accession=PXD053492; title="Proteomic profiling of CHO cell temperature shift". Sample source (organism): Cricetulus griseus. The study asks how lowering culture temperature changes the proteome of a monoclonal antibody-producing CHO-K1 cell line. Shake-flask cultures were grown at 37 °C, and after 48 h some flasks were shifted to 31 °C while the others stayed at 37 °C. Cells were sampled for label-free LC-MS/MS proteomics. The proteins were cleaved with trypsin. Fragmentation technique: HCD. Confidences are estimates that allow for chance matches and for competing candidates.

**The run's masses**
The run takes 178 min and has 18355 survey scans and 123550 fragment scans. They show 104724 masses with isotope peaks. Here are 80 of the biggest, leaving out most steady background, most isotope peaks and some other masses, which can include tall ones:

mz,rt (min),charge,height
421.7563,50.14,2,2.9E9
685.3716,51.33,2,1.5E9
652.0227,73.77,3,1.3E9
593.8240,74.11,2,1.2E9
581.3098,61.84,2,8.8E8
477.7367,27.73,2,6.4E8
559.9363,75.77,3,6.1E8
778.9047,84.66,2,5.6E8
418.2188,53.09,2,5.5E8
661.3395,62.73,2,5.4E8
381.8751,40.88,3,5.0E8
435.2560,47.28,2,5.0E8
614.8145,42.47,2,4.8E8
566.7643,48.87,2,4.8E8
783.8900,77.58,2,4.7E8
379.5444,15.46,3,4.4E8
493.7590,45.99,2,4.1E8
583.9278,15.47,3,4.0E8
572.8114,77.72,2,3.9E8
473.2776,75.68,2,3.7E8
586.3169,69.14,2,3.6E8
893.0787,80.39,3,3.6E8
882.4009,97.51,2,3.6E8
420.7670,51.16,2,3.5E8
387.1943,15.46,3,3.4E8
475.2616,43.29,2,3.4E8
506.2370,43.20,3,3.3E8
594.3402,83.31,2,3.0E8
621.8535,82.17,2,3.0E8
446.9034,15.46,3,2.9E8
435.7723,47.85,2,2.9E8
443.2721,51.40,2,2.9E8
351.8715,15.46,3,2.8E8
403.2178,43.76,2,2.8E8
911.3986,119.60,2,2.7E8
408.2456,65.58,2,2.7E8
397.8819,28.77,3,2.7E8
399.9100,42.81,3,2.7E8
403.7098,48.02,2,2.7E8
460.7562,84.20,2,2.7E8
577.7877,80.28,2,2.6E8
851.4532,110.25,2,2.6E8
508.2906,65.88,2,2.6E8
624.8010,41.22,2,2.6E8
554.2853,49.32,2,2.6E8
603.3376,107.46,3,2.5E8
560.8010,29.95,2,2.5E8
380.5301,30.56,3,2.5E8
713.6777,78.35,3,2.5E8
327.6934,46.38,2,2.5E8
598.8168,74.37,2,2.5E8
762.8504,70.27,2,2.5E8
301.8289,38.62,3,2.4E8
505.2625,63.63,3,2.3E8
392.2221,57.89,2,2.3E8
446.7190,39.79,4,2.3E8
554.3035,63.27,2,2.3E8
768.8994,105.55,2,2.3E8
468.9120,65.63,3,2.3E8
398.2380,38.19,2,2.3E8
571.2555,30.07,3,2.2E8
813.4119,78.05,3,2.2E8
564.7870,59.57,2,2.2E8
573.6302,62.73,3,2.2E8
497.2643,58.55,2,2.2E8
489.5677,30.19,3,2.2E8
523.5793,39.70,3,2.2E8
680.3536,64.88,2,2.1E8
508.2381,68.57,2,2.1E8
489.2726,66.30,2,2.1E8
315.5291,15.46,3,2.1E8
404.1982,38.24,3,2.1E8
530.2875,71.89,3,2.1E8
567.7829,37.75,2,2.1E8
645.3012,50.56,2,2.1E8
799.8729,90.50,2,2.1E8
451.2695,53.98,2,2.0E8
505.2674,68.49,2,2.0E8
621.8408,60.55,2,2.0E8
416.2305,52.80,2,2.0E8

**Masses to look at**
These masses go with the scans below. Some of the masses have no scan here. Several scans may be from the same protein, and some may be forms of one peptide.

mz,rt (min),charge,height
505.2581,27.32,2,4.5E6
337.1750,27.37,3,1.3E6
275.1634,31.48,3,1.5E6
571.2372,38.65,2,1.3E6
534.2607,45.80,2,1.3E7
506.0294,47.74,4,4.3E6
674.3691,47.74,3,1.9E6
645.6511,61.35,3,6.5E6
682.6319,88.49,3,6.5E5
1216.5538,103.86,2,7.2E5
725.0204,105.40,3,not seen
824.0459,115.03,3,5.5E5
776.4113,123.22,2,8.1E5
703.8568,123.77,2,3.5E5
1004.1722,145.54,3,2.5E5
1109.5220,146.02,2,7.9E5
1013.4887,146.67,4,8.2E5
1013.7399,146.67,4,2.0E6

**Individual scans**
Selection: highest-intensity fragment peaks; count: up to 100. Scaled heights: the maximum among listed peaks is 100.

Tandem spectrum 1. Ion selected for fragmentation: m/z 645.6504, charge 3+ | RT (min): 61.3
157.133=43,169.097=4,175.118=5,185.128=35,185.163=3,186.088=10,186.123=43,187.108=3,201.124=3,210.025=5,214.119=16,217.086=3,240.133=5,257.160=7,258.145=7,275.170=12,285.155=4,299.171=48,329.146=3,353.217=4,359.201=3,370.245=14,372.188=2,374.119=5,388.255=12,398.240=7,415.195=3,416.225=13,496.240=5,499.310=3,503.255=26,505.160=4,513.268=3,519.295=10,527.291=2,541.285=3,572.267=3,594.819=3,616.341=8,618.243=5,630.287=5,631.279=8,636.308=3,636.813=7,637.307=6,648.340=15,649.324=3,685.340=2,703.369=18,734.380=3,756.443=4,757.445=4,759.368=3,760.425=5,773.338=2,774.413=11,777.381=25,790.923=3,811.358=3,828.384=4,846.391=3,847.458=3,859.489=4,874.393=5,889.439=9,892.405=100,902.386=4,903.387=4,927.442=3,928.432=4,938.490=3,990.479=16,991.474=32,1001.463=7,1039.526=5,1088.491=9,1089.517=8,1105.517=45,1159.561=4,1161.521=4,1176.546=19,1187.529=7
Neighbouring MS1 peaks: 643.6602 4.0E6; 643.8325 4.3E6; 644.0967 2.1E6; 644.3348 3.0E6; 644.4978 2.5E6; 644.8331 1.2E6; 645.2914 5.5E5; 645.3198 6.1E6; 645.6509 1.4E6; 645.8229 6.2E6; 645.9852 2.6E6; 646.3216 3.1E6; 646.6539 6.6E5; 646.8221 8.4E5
What it could be:
  QKEFDPTVTDASLSGPSR | confident
Source protein: Caldesmon 1 (A0A8C2M0J2)
Fragment annotation: y1 175.12; y3 359.20; y4 416.23; y5 503.26; y6 616.34; y7 703.37; y8 774.41; y9 889.44; y10 990.48; b2 257.16; b7 846.39; b10 1161.52; b2-NH3 240.13; b5-H2O 630.29; b5-NH3 631.28; b7-H2O 828.38; b7-NH3^2 415.20; b8-H2O 927.44; b8-NH3 928.43; b10-H2O^2 572.27

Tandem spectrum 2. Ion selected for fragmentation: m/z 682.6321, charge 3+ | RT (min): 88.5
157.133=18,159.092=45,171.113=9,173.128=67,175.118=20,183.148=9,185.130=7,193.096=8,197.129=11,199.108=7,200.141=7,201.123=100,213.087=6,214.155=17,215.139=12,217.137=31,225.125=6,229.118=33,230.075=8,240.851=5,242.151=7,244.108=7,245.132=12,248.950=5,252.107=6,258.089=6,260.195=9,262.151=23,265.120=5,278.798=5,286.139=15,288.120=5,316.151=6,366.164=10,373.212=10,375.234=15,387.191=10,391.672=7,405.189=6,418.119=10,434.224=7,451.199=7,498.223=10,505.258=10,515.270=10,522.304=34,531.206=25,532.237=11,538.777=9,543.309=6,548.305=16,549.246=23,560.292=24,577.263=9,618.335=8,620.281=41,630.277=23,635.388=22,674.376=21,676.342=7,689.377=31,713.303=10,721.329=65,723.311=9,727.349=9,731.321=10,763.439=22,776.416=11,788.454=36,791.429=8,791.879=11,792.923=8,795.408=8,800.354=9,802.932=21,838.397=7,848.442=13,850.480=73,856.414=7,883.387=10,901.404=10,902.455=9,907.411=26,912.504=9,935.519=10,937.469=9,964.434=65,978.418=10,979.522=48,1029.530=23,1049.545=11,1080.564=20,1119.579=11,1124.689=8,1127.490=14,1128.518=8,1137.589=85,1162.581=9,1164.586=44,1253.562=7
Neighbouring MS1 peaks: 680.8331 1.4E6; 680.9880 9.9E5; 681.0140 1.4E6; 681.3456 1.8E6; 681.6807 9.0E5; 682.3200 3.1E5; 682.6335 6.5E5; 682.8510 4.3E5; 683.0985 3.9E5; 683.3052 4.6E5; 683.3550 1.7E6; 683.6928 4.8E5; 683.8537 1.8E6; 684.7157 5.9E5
What it could be:
  PC[Carbamidomethyl]C[Carbamidomethyl]IVTSTYGWTANMER | confident
Source protein: Heat shock protein 90 alpha (cytosolic), class B member 1 (LOC100754792, A0A8C2MUK8)
Fragment annotation: y1 175.12; y4 549.25; y5 620.28; y6 721.33; y7 907.41; y8 964.43; y9 1127.49; b2 258.09; b3 418.12; b4 531.21; b5 630.28; b6 731.32; b6-H2O 713.30; b7-H2O 800.35; b8-H2O 901.40; Imm-W 159.09

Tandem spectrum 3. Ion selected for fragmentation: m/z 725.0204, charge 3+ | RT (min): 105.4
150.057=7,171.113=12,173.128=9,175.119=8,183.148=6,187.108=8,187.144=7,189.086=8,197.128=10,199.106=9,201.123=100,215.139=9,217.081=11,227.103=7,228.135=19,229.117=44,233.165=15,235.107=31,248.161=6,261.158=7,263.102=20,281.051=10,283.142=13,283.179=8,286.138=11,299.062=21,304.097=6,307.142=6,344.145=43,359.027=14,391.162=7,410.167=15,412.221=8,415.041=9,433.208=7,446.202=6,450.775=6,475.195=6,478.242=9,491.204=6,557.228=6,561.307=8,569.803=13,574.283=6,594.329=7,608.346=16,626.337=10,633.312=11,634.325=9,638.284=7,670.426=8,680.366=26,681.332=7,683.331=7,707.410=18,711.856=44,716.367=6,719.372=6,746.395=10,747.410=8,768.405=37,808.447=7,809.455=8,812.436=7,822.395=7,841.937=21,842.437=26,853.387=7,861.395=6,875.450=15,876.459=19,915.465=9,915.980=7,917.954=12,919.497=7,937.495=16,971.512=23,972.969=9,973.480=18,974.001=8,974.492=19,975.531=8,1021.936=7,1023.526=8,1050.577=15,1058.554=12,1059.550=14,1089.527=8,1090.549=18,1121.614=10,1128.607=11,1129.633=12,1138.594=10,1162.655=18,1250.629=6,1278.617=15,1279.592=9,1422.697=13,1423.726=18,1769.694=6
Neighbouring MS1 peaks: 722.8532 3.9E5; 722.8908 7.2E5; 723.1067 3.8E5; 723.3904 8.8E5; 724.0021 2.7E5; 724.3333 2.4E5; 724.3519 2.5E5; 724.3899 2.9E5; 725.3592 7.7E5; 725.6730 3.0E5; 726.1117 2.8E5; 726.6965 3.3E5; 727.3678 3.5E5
What it could be:
  DLDFFIGDEAIEKPTYATK | fairly confident
Source protein: Actin-related protein 3 (Actr3, G3GZE6)
Fragment annotation: y2 248.16; y6 680.37; y7 808.45; y8 937.50; y9 1050.58; y10 1121.61; y10^2 561.31; y13 1422.70; y13^2 711.86; y14^2 768.41; y15^2 841.94; y16^2 915.47; y17^2 972.97; b2 229.12; b3 344.15; b4 491.20; b5 638.28; y8-H2O 919.50; a2 201.12; int. IGD 286.14; int. DFF 410.17; int. FIGD 433.21; y15^2 iso1 842.44

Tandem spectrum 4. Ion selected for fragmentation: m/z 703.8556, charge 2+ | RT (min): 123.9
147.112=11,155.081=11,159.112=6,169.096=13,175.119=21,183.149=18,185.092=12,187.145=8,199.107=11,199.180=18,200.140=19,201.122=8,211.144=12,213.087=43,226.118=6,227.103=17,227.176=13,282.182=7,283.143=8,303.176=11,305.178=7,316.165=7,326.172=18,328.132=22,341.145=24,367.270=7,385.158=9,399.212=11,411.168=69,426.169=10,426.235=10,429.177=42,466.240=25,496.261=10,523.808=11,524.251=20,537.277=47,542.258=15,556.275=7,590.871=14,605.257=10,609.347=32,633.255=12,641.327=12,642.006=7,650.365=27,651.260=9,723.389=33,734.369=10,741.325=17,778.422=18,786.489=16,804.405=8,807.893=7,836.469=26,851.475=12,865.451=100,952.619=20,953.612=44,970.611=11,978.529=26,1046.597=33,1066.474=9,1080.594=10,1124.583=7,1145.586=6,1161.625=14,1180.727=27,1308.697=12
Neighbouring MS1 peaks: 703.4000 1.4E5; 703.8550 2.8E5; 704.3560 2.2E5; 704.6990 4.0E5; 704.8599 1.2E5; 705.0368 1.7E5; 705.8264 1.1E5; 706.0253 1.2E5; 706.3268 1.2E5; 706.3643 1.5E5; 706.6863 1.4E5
What it could be:
  C[Pyro-carbamidomethyl]LATLSQIAYQR | leaning
Source protein: Caldesmon 1 (A0A8C2M0J2), if the peptide is right
Fragment annotation: y1 175.12; y2 303.18; y3 466.24; y4 537.28; y5 650.37; y6 778.42; y7 865.45; y8 978.53; b3 328.13; b4 429.18; b5 542.26; b4-H2O 411.17; b5-H2O 524.25

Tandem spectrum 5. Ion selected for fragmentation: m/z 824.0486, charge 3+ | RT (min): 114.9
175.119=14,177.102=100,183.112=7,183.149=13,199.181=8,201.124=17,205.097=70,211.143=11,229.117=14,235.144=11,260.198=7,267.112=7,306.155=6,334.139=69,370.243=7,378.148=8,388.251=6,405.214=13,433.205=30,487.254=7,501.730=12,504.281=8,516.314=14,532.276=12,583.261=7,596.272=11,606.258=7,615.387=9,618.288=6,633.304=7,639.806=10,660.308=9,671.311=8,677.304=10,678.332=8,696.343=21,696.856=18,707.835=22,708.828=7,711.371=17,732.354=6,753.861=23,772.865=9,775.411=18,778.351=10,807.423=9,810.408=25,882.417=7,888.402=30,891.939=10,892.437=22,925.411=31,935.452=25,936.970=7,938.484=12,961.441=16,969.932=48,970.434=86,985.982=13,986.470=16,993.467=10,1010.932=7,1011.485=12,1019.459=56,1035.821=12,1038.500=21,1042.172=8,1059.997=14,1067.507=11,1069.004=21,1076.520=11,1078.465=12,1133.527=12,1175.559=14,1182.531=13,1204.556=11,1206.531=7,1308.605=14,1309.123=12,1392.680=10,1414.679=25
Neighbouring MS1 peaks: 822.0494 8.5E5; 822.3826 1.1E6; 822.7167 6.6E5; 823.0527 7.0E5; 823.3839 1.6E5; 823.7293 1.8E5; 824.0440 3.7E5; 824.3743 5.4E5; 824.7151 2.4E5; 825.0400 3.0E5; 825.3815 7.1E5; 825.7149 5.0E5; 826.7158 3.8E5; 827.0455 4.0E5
What it could be:
  GFEVVYMTEPIDEYC[Carbamidomethyl]VQQLK, carrying a sodium ion in place of a proton (+21.982 Da) at an undetermined site | fairly confident
Source protein: Heat shock protein 90 alpha (cytosolic), class B member 1 (LOC100754792, A0A8C2MUK8)
Fragment annotation: y2 260.20; y3 388.25; y4 516.31; y5 615.39; y6 775.41; y7 938.48; y8 1067.51; y9 1182.53; y11 1392.68; y11^2 696.86; y14^2 888.40; y15^2 969.93; y16^2 1019.46; y17^2 1069.00; y18^2 1133.53; b2 205.10; b3 334.14; b4 433.21; b5 532.28; b9 1078.47; y3-H2O 370.24; y9-NH3^2 583.26; y10-NH3^2 639.81; y17-H2O^2 1060.00; a2 177.10; a4 405.21; a5 504.28; int. PI-CO 183.15; int. EV-CO 201.12; int. PI 211.14; int. EV 229.12; y15^2 iso1 970.43

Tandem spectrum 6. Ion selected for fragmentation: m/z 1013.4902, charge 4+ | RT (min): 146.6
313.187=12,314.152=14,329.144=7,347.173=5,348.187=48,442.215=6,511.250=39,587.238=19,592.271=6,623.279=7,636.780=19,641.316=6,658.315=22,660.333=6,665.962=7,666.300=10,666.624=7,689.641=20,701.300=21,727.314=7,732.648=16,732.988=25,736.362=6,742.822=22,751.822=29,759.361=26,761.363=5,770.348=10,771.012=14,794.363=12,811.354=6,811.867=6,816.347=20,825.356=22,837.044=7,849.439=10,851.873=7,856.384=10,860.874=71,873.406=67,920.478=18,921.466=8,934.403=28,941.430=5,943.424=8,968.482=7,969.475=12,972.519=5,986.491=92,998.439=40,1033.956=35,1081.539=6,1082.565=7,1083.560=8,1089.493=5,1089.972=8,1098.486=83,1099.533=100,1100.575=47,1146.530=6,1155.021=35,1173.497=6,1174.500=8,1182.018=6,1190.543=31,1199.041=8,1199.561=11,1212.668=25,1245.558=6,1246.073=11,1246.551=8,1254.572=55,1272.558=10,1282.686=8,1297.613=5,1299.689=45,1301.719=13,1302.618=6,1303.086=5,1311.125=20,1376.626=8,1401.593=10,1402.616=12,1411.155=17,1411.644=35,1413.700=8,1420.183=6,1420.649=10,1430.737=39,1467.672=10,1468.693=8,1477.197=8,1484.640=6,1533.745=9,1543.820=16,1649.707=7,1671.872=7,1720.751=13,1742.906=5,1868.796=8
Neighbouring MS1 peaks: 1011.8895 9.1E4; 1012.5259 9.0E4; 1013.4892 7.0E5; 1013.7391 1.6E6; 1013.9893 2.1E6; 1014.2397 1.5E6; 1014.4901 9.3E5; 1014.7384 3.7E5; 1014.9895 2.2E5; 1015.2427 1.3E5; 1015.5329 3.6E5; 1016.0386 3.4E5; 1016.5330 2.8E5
What it could be:
  PEEVHHGEEEVETFAFQAEIAQLMSLIINTFYSNK | confident
Source protein: Heat shock protein 90 alpha (cytosolic), class B member 1 (LOC100754792, A0A8C2MUK8)
Fragment annotation: y3 348.19; y4 511.25; y5 658.32; y6 759.36; y7 873.41; y8 986.49; y10 1212.67; y11 1299.69; y12 1430.74; y13 1543.82; y14 1671.87; y15 1742.91; y31^3 1199.56; b5 592.27; b10 1173.50; b10^2 587.24; b11 1272.56; b11^2 636.78; b12 1401.59; b12^2 701.30; b13^2 751.82; b14 1649.71; b14^2 825.36; b15 1720.75; b15^2 860.87; b16^2 934.40; b16^3 623.28; b17^2 998.44; b17^3 665.96; b18^2 1033.96; b18^3 689.64; b19^2 1098.49; b19^3 732.65; b20^2 1155.02; b20^3 770.35; b21^2 1190.54; b22^2 1254.57; b23^2 1311.13; b24^2 1376.63; y7-NH3 856.38; y8-H2O 968.48; y8-NH3 969.48; y9-NH3 1082.57; y11-NH3 1282.69; y12-NH3 1413.70; y19-H2O^2 1083.56; b13-H2O 1484.64; b13-H2O^2 742.82; b14-H2O^2 816.35; b15-H2O^2 851.87; b19-NH3^2 1089.97; b21-NH3^2 1182.02; b22-H2O^2 1245.56; b22-NH3^2 1246.07; b25-H2O^2 1411.16; b25-NH3^2 1411.64; b26-H2O^2 1467.67; int. IAQ 313.19; int. QAE 329.14; int. AFQ 347.17; b17^3 iso1 666.30; b19^3 iso1 732.99; b10 iso1 1174.50

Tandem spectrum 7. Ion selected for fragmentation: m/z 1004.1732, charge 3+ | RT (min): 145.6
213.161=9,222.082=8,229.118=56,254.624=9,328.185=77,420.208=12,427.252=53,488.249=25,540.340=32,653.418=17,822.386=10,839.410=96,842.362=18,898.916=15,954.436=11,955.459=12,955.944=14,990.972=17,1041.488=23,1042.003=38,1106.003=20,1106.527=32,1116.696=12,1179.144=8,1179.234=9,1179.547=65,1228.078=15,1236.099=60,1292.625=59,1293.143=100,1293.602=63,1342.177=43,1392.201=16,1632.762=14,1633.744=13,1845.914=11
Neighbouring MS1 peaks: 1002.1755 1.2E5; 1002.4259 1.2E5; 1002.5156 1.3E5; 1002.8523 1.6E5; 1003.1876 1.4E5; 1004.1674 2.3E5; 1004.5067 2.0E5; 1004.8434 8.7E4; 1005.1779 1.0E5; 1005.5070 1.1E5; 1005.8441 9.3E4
What it could be:
  DLVVLLFETALLSSGFSLEDPQTHSNR plus a sodium ion in place of a proton (+21.982 Da), site not determined | fairly confident
Source protein: Heat shock protein 90 alpha (cytosolic), class B member 1 (LOC100754792, A0A8C2MUK8)
Fragment annotation: y7 839.41; y7^2 420.21; y8 954.44; y15^2 842.36; y16^2 898.92; y17^2 955.46; y18^2 990.97; y19^2 1041.49; y20^2 1106.00; y21^2 1179.55; y22^2 1236.10; y23^2 1292.63; y24^2 1342.18; b2 229.12; b3 328.19; b4 427.25; b5 540.34; b6 653.42; y7-NH3 822.39; int. LV 213.16

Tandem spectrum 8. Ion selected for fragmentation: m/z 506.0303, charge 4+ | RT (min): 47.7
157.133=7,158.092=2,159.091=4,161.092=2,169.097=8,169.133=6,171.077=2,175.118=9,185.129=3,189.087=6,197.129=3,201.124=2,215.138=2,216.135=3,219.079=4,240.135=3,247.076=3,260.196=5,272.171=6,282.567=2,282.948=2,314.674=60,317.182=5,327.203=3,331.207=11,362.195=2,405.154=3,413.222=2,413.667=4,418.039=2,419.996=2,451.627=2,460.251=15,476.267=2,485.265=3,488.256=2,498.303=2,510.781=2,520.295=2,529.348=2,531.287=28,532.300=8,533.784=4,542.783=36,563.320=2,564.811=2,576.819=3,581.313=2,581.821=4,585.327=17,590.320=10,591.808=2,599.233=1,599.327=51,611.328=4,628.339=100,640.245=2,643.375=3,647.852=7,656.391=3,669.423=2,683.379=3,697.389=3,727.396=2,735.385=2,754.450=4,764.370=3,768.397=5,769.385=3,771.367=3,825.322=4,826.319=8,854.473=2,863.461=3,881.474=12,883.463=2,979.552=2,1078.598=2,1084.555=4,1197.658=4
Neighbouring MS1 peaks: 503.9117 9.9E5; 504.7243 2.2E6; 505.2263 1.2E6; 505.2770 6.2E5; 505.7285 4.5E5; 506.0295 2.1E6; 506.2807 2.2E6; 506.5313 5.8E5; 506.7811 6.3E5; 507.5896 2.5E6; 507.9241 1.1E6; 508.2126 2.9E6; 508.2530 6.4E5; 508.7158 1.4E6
What it could be:
  TSKPTKPAASDLPVPAEGVR | confident
Source protein: Caldesmon 1 (A0A8C2M0J2)
Fragment annotation: y1 175.12; y3 331.21; y4 460.25; y5 531.29; y6 628.34; y6^2 314.67; b2 189.09; b3 317.18; b3^2 159.09; b6 643.38; b10^2 485.27; b11 1084.56; b11^2 542.78; b11^3 362.20; b12 1197.66; b12^2 599.33; b13^2 647.85; b14^2 697.39; y1-NH3 158.09; b2-H2O 171.08; b10-H2O^2 476.27; b11-H2O^2 533.78; b12-H2O^2 590.32; a2 161.09; int. PA 169.10; int. PV-CO 169.13; int. PV 197.13; int. SK 216.14; int. PAA 240.14; int. KPT 327.20

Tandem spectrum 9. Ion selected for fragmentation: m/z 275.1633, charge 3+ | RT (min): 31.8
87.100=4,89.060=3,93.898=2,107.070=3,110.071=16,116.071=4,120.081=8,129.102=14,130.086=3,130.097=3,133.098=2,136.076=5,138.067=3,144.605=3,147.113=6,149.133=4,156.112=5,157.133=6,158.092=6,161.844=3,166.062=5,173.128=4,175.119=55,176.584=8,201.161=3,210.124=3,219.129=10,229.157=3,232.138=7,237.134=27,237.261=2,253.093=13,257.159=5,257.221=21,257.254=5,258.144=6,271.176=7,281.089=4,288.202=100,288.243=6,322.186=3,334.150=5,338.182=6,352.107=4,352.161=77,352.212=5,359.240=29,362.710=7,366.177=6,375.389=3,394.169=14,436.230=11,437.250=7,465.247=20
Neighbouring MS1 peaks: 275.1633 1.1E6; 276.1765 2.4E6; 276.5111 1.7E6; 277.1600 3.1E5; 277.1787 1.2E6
What it could be:
  VHDLALR | leaning
  VHDLAIR | doubtful
Source protein: RNA-binding protein Luc7-like (A0A8C2QLP1)
Fragment annotation under the best match: y1 175.12; y2 288.20; y2^2 144.61; y3 359.24; y6^2 362.71; b2 237.13; b3 352.16; b3^2 176.58; b4 465.25; y1-NH3 158.09; y2-NH3 271.18; b3-H2O 334.15; a4 437.25; int. HD 253.09; int. HDL 366.18; Imm-H 110.07

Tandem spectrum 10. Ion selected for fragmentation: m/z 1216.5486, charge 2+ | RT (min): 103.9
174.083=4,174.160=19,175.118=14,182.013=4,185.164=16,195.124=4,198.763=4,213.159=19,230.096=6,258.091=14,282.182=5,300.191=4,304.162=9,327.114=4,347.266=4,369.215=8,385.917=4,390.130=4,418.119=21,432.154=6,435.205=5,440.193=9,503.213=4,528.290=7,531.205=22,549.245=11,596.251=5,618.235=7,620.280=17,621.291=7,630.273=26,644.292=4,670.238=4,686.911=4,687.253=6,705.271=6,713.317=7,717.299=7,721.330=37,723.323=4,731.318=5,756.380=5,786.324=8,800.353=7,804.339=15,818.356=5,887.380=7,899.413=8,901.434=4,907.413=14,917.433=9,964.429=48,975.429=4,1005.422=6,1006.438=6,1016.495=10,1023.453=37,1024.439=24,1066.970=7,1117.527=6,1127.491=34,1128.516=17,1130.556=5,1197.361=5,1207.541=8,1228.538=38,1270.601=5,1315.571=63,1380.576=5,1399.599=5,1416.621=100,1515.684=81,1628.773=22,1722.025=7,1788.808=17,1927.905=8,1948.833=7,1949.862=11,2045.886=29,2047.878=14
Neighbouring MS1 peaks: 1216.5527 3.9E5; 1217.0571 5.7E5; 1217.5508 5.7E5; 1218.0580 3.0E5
Against scan 2, this peptide measures about 386.21 Da heavier. Recurring here: scan 2's y1, y4, y5, y6, y7, y8 and y9. Shifted by that mass: scan 2's b3 to 804.34 (b7 here), b4 to 917.43 (b8 here), b5 to 1016.50 (b9 here), b6 to 1117.53 (b10 here).
What it could be:
  LVSSPC[Carbamidomethyl]C[Carbamidomethyl]IVTSTYGWTANMER | confident
Source protein: Heat shock protein 90 alpha (cytosolic), class B member 1 (LOC100754792, A0A8C2MUK8)
Fragment annotation: y1 175.12; y2 304.16; y3 435.21; y4 549.25; y5 620.28; y6 721.33; y7 907.41; y8 964.43; y9 1127.49; y10 1228.54; y11 1315.57; y12 1416.62; y13 1515.68; y14 1628.77; y15 1788.81; y16 1948.83; y17 2045.89; y17^2 1023.45; y18^2 1066.97; b2 213.16; b3 300.19; b7 804.34; b8 917.43; b9 1016.50; b10 1117.53; y12-NH3 1399.60; b3-H2O 282.18; b4-H2O 369.22; b7-H2O 786.32; b8-H2O 899.41; a2 185.16; prec-H2O^2 1207.54; int. PC[Carbamidomethyl]-CO 230.10; int. PC[Carbamidomethyl] 258.09; int. PC[Carbamidomethyl]C[Carbamidomethyl] 418.12; int. SSPC[Carbamidomethyl] 432.15; int. PC[Carbamidomethyl]C[Carbamidomethyl]I 531.21; int. PC[Carbamidomethyl]C[Carbamidomethyl]IV 630.27; int. PC[Carbamidomethyl]C[Carbamidomethyl]IVT 731.32

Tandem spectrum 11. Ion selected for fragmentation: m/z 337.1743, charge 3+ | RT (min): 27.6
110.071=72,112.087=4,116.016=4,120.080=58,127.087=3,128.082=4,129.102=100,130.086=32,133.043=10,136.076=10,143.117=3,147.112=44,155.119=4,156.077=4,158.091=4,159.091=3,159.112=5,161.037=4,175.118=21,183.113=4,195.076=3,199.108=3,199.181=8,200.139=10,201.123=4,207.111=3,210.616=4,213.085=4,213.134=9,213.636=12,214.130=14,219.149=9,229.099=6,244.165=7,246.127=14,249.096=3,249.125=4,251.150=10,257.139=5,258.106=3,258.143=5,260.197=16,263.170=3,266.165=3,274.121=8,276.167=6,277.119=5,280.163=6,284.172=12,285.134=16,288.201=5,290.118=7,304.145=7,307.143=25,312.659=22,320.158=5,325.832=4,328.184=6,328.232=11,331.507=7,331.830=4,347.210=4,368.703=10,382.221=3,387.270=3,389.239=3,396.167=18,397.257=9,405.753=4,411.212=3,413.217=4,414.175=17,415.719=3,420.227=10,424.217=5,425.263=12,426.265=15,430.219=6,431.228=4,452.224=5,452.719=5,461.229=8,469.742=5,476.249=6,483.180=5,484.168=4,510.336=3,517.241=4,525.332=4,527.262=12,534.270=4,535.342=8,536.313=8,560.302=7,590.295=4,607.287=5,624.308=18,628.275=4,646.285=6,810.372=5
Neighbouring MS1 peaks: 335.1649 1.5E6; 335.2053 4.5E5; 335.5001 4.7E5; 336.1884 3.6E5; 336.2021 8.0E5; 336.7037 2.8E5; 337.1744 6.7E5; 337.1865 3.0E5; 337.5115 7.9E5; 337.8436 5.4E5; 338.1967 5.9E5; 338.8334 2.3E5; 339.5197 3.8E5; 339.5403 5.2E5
What it could be:
  AKFENLC[Carbamidomethyl]K | confident
Source protein: Heat shock protein 90 alpha (cytosolic), class B member 1 (LOC100754792, A0A8C2MUK8)
Fragment annotation: y1 147.11; y2 307.14; y3 420.23; y3^2 210.62; y4 534.27; y6 810.37; y7^2 469.74; b2 200.14; b3 347.21; b4 476.25; b5 590.30; y1-H2O 129.10; y1-NH3 130.09; y2-NH3 290.12; y4-NH3 517.24; y5-NH3 646.29; y7-NH3^2 461.23; b2-NH3 183.11; Imm-F 120.08; Imm-C(cam) 133.04

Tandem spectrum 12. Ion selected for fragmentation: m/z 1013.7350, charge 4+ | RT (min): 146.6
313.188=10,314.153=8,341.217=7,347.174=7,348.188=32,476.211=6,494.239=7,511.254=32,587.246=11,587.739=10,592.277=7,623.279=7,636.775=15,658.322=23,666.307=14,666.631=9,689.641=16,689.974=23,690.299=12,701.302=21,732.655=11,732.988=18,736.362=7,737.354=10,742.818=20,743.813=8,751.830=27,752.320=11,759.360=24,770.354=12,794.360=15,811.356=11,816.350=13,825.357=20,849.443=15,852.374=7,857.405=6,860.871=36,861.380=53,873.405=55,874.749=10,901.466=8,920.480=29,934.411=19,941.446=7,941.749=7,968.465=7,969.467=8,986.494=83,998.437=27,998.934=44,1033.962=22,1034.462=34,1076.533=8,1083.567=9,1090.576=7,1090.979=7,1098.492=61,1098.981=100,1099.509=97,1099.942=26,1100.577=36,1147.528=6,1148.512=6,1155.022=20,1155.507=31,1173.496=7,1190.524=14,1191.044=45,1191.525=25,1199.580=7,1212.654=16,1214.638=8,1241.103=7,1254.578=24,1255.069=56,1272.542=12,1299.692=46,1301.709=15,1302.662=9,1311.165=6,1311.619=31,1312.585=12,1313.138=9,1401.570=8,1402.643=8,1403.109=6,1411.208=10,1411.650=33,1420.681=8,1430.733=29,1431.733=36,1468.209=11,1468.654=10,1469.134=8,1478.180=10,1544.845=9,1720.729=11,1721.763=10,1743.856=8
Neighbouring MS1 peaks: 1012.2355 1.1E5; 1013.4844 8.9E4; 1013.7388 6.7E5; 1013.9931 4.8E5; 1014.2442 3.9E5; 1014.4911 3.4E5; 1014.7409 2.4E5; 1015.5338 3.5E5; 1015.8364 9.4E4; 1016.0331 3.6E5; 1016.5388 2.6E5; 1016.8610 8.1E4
What it could be:
  PEEVHHGEEEVETFAFQAEIAQ[Deamidated]LMSLIINTFYSNK | doubtful
  PEEVHHGEEEVETFAFQ[Deamidated]AEIAQLMSLIINTFYSNK | doubtful
  PEEVHHGEEEVETFAFQAEIAQLMSLIINTFYSNK isolated at M+1 | doubtful
Source protein: Heat shock protein 90 alpha (cytosolic), class B member 1 (LOC100754792, A0A8C2MUK8)
Fragment annotation under the best match: y3 348.19; y4 511.25; y5 658.32; y6 759.36; y7 873.41; y8 986.49; y10 1212.65; y11 1299.69; y12 1430.73; b5 592.28; b10 1173.50; b10^2 587.25; b11 1272.54; b11^2 636.78; b12 1401.57; b12^2 701.30; b13^2 751.83; b14^2 825.36; b15 1720.73; b15^2 860.87; b16^2 934.41; b16^3 623.28; b17^2 998.44; b18^2 1033.96; b18^3 689.64; b19^2 1098.49; b19^3 732.66; b20^2 1155.02; b20^3 770.35; b21^2 1190.52; b22^2 1255.07; b23^2 1311.62; b23^3 874.75; y8-H2O 968.47; y8-NH3 969.47; y16-NH3^2 920.48; y25-NH3^2 1431.73; b13-H2O^2 742.82; b14-H2O^2 816.35; b25-H2O^2 1411.65; b26-NH3^2 1468.65; int. IIN 341.22; int. AFQ 347.17; int. FQAE 476.21; int. FAFQ 494.24; b18^3 iso1 689.97; b19^3 iso1 732.99; b15^2 iso1 861.38; b17^2 iso1 998.93; b18^2 iso1 1034.46

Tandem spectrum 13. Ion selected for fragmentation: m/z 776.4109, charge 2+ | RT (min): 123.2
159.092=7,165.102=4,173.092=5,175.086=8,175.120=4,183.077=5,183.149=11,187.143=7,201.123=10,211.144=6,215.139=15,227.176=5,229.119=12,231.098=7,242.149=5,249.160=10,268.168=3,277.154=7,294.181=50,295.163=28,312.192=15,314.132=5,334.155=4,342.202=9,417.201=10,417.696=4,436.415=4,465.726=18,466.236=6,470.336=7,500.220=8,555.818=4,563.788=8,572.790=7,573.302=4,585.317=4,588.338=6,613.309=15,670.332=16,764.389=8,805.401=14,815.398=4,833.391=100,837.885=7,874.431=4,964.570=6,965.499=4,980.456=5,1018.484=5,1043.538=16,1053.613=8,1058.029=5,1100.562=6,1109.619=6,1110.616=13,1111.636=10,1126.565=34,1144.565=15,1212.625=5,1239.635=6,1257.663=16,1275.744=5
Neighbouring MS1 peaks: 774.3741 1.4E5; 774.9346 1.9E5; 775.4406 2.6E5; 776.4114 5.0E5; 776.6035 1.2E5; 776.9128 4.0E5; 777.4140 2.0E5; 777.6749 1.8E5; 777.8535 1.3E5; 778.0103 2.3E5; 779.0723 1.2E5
What it could be:
  HSQFIGYPITLYL | confident
Source protein: Heat shock protein 90 alpha (cytosolic), class B member 1 (LOC100754792, A0A8C2MUK8)
Fragment annotation: y2 295.16; b4 500.22; b5 613.31; b6 670.33; b7 833.39; b7^2 417.20; b8^2 465.73; b9 1043.54; b10 1144.57; b10^2 572.79; b11 1257.66; y2-H2O 277.15; b7-H2O 815.40; b10-H2O 1126.57; b10-H2O^2 563.79; b11-H2O 1239.64; a5 585.32; a7 805.40; int. PI-CO 183.15; int. IT-CO 187.14; int. PI 211.14; int. IT 215.14; int. PIT-H2O 294.18; int. PIT 312.19; int. PITLY 588.34

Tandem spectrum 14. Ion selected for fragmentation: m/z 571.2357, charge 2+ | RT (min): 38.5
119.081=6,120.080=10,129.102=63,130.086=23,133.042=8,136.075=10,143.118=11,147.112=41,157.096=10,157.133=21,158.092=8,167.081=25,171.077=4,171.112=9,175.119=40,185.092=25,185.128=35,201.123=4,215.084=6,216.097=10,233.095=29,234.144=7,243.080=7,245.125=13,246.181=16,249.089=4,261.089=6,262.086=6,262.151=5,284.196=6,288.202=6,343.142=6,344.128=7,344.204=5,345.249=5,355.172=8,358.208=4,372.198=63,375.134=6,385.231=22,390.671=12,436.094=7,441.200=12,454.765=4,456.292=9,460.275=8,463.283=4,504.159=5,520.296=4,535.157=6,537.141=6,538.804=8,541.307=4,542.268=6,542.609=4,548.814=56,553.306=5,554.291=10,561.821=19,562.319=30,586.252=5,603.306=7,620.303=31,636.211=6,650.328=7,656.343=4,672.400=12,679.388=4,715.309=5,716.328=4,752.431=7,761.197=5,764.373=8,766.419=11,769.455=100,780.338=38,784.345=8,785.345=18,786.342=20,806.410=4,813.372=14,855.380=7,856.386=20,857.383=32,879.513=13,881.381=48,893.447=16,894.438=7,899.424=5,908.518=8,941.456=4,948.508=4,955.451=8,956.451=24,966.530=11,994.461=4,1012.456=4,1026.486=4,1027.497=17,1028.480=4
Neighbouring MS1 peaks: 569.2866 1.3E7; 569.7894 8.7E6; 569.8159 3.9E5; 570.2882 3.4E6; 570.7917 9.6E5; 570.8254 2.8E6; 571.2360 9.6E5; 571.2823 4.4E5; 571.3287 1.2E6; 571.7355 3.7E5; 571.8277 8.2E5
What it could be:
  EMTC[Carbamidomethyl]C[Carbamidomethyl]DVVK | confident
Source protein: Proteasome subunit alpha type (I79_020214, G3I9G7)
Fragment annotation: y1 147.11; y2 246.18; y3 345.25; y4 460.28; y5 620.30; y6 780.34; y6^2 390.67; y7 881.38; y7^2 441.20; b2 261.09; y1-H2O 129.10; y1-NH3 130.09; b2-H2O 243.08; b3-H2O 344.13; b4-H2O 504.16; a2 233.10; int. C[Carbamidomethyl]DV 375.13; int. C[Carbamidomethyl]C[Carbamidomethyl]D 436.09; int. TC[Carbamidomethyl]C[Carbamidomethyl]D 537.14; Imm-C(cam) 133.04
Probable co-eluting peptide: TNRPPLSLSR/2 at m/z 570.83, with y1 175.12; b2 216.10; y2 262.15; b3 372.20; y6 672.40; b6 679.39; b7 766.42; y7 769.46; b9 966.53

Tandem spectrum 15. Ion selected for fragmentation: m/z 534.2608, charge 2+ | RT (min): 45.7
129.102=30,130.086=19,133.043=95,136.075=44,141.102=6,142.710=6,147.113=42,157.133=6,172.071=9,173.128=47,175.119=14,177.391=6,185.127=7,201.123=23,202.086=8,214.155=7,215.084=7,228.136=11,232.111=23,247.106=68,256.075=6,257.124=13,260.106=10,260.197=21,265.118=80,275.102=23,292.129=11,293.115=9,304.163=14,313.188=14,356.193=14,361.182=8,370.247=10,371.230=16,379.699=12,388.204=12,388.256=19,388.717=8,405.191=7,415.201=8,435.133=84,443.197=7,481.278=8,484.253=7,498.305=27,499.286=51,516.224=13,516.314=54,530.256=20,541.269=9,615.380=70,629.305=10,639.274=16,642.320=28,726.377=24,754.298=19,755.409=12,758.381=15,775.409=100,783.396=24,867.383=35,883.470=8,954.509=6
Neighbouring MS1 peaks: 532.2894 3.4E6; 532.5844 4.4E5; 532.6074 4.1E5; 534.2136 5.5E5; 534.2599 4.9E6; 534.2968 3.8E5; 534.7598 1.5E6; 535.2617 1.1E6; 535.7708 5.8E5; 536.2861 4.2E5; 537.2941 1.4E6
Relative to scan 5, this peptide measures about 1402.62 Da lighter. Shared peaks include scan 5's y2, y3, y4, y5 and y6.
What it could be:
  EYC[Carbamidomethyl]VQQLK | confident
Source protein: Heat shock protein 90 alpha (cytosolic), class B member 1 (LOC100754792, A0A8C2MUK8)
Fragment annotation: y1 147.11; y2 260.20; y3 388.26; y4 516.31; y5 615.38; y6 775.41; y6^2 388.20; b2 293.12; y1-H2O 129.10; y1-NH3 130.09; y3-H2O 370.25; y3-NH3 371.23; y4-H2O 498.31; y4-NH3 499.29; y6-NH3 758.38; y6-NH3^2 379.70; b2-H2O 275.10; b3-H2O 435.13; a2 265.12; int. VQ 228.14; int. C[Carbamidomethyl]V-CO 232.11; int. QQ 257.12; int. C[Carbamidomethyl]V 260.11; int. VQQ 356.19; int. C[Carbamidomethyl]VQQ 516.22; Imm-C(cam) 133.04; Imm-Y 136.08

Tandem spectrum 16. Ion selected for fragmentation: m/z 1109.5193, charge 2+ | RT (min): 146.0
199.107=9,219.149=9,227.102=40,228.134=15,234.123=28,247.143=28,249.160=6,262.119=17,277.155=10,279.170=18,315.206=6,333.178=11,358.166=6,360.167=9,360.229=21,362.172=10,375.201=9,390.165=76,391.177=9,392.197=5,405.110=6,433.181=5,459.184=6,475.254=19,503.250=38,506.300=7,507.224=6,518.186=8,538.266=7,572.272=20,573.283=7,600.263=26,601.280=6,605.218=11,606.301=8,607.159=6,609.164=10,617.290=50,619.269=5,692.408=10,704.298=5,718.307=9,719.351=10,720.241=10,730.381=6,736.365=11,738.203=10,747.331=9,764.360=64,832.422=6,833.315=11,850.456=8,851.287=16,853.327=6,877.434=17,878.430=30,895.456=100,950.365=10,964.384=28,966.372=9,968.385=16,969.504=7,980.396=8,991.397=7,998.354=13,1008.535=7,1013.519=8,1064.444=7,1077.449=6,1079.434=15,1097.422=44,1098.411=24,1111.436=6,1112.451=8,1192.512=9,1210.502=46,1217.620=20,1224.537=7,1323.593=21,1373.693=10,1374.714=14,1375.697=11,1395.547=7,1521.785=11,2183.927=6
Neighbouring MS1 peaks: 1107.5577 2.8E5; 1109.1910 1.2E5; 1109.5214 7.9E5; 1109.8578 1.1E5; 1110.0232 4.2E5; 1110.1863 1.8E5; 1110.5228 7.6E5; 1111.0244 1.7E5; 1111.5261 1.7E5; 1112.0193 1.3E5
What it could be:
  VFIMDSC[Carbamidomethyl]DELIPEYLNFI | confident
Source protein: Heat shock protein 90 alpha (cytosolic), class B member 1 (LOC100754792, A0A8C2MUK8)
Fragment annotation: y2 279.17; y4 506.30; y7 895.46; y8 1008.54; b2 247.14; b3 360.23; b5 606.30; b8 968.39; b9 1097.42; b10 1210.50; b11 1323.59; y3-H2O 375.20; y7-H2O 877.43; y7-NH3 878.43; b8-H2O 950.37; b9-H2O 1079.43; b10-H2O 1192.51; a2 219.15; int. PEY 390.17; int. C[Carbamidomethyl]DE 405.11; int. IPEY 503.25; int. FIMD 507.22; int. YLNF 538.27; int. PEYLN 617.29; int. PEYLNF 764.36

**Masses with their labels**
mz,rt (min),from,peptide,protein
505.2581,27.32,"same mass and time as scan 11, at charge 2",AKFENLC[Carbamidomethyl]K,"Heat shock protein 90 alpha (cytosolic), class B member 1 (A0A8C2MUK8)"
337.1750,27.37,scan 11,AKFENLC[Carbamidomethyl]K,"Heat shock protein 90 alpha (cytosolic), class B member 1 (A0A8C2MUK8)"
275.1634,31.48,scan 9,VHDLALR (I or L uncertain),RNA-binding protein Luc7-like (A0A8C2QLP1)
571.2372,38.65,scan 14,EMTC[Carbamidomethyl]C[Carbamidomethyl]DVVK,Proteasome subunit alpha type (G3I9G7)
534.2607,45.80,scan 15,EYC[Carbamidomethyl]VQQLK,"Heat shock protein 90 alpha (cytosolic), class B member 1 (A0A8C2MUK8)"
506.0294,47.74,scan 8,TSKPTKPAASDLPVPAEGVR,Caldesmon 1 (A0A8C2M0J2)
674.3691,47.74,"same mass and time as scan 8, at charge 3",TSKPTKPAASDLPVPAEGVR,Caldesmon 1 (A0A8C2M0J2)
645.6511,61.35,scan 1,QKEFDPTVTDASLSGPSR,Caldesmon 1 (A0A8C2M0J2)
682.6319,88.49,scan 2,PC[Carbamidomethyl]C[Carbamidomethyl]IVTSTYGWTANMER,"Heat shock protein 90 alpha (cytosolic), class B member 1 (A0A8C2MUK8)"
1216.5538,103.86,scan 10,LVSSPC[Carbamidomethyl]C[Carbamidomethyl]IVTSTYGWTANMER,"Heat shock protein 90 alpha (cytosolic), class B member 1 (A0A8C2MUK8)"
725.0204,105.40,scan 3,DLDFFIGDEAIEKPTYATK,Actr3
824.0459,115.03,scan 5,GFEVVYMTEPIDEYC[Carbamidomethyl]VQQLK + a sodium ion in place of a proton (+21.982 Da) (site open),"Heat shock protein 90 alpha (cytosolic), class B member 1 (A0A8C2MUK8)"
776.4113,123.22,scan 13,HSQFIGYPITLYL,"Heat shock protein 90 alpha (cytosolic), class B member 1 (A0A8C2MUK8)"
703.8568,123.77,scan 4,C[Pyro-carbamidomethyl]LATLSQIAYQR (uncertain),"Caldesmon 1 (A0A8C2M0J2), if the peptide is right"
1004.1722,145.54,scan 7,DLVVLLFETALLSSGFSLEDPQTHSNR + a sodium ion in place of a proton (+21.982 Da) (site open),"Heat shock protein 90 alpha (cytosolic), class B member 1 (A0A8C2MUK8)"
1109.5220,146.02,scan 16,VFIMDSC[Carbamidomethyl]DELIPEYLNFI,"Heat shock protein 90 alpha (cytosolic), class B member 1 (A0A8C2MUK8)"
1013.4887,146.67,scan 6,PEEVHHGEEEVETFAFQAEIAQLMSLIINTFYSNK,"Heat shock protein 90 alpha (cytosolic), class B member 1 (A0A8C2MUK8)"
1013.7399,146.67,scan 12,PEEVHHGEEEVETFAFQAEIAQ[Deamidated]LMSLIINTFYSNK (modification uncertain),"Heat shock protein 90 alpha (cytosolic), class B member 1 (A0A8C2MUK8)"

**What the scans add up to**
- Scans 1 and 8: 2 peptides of Caldesmon 1 (A0A8C2M0J2). These scans cover residues 112-129 and 428-447 of its 530 residues. Scan 4 may belong here too.
- Scans 2, 5, 6, 7, 10, 11, 12, 13, 15 and 16: 9 peptides of Heat shock protein 90 alpha (cytosolic), class B member 1 (LOC100754792, A0A8C2MUK8). These scans cover residues 2-36, 205-217, 360-377, 507-526, 558-565, 584-604 and 653-679 of its 724 residues.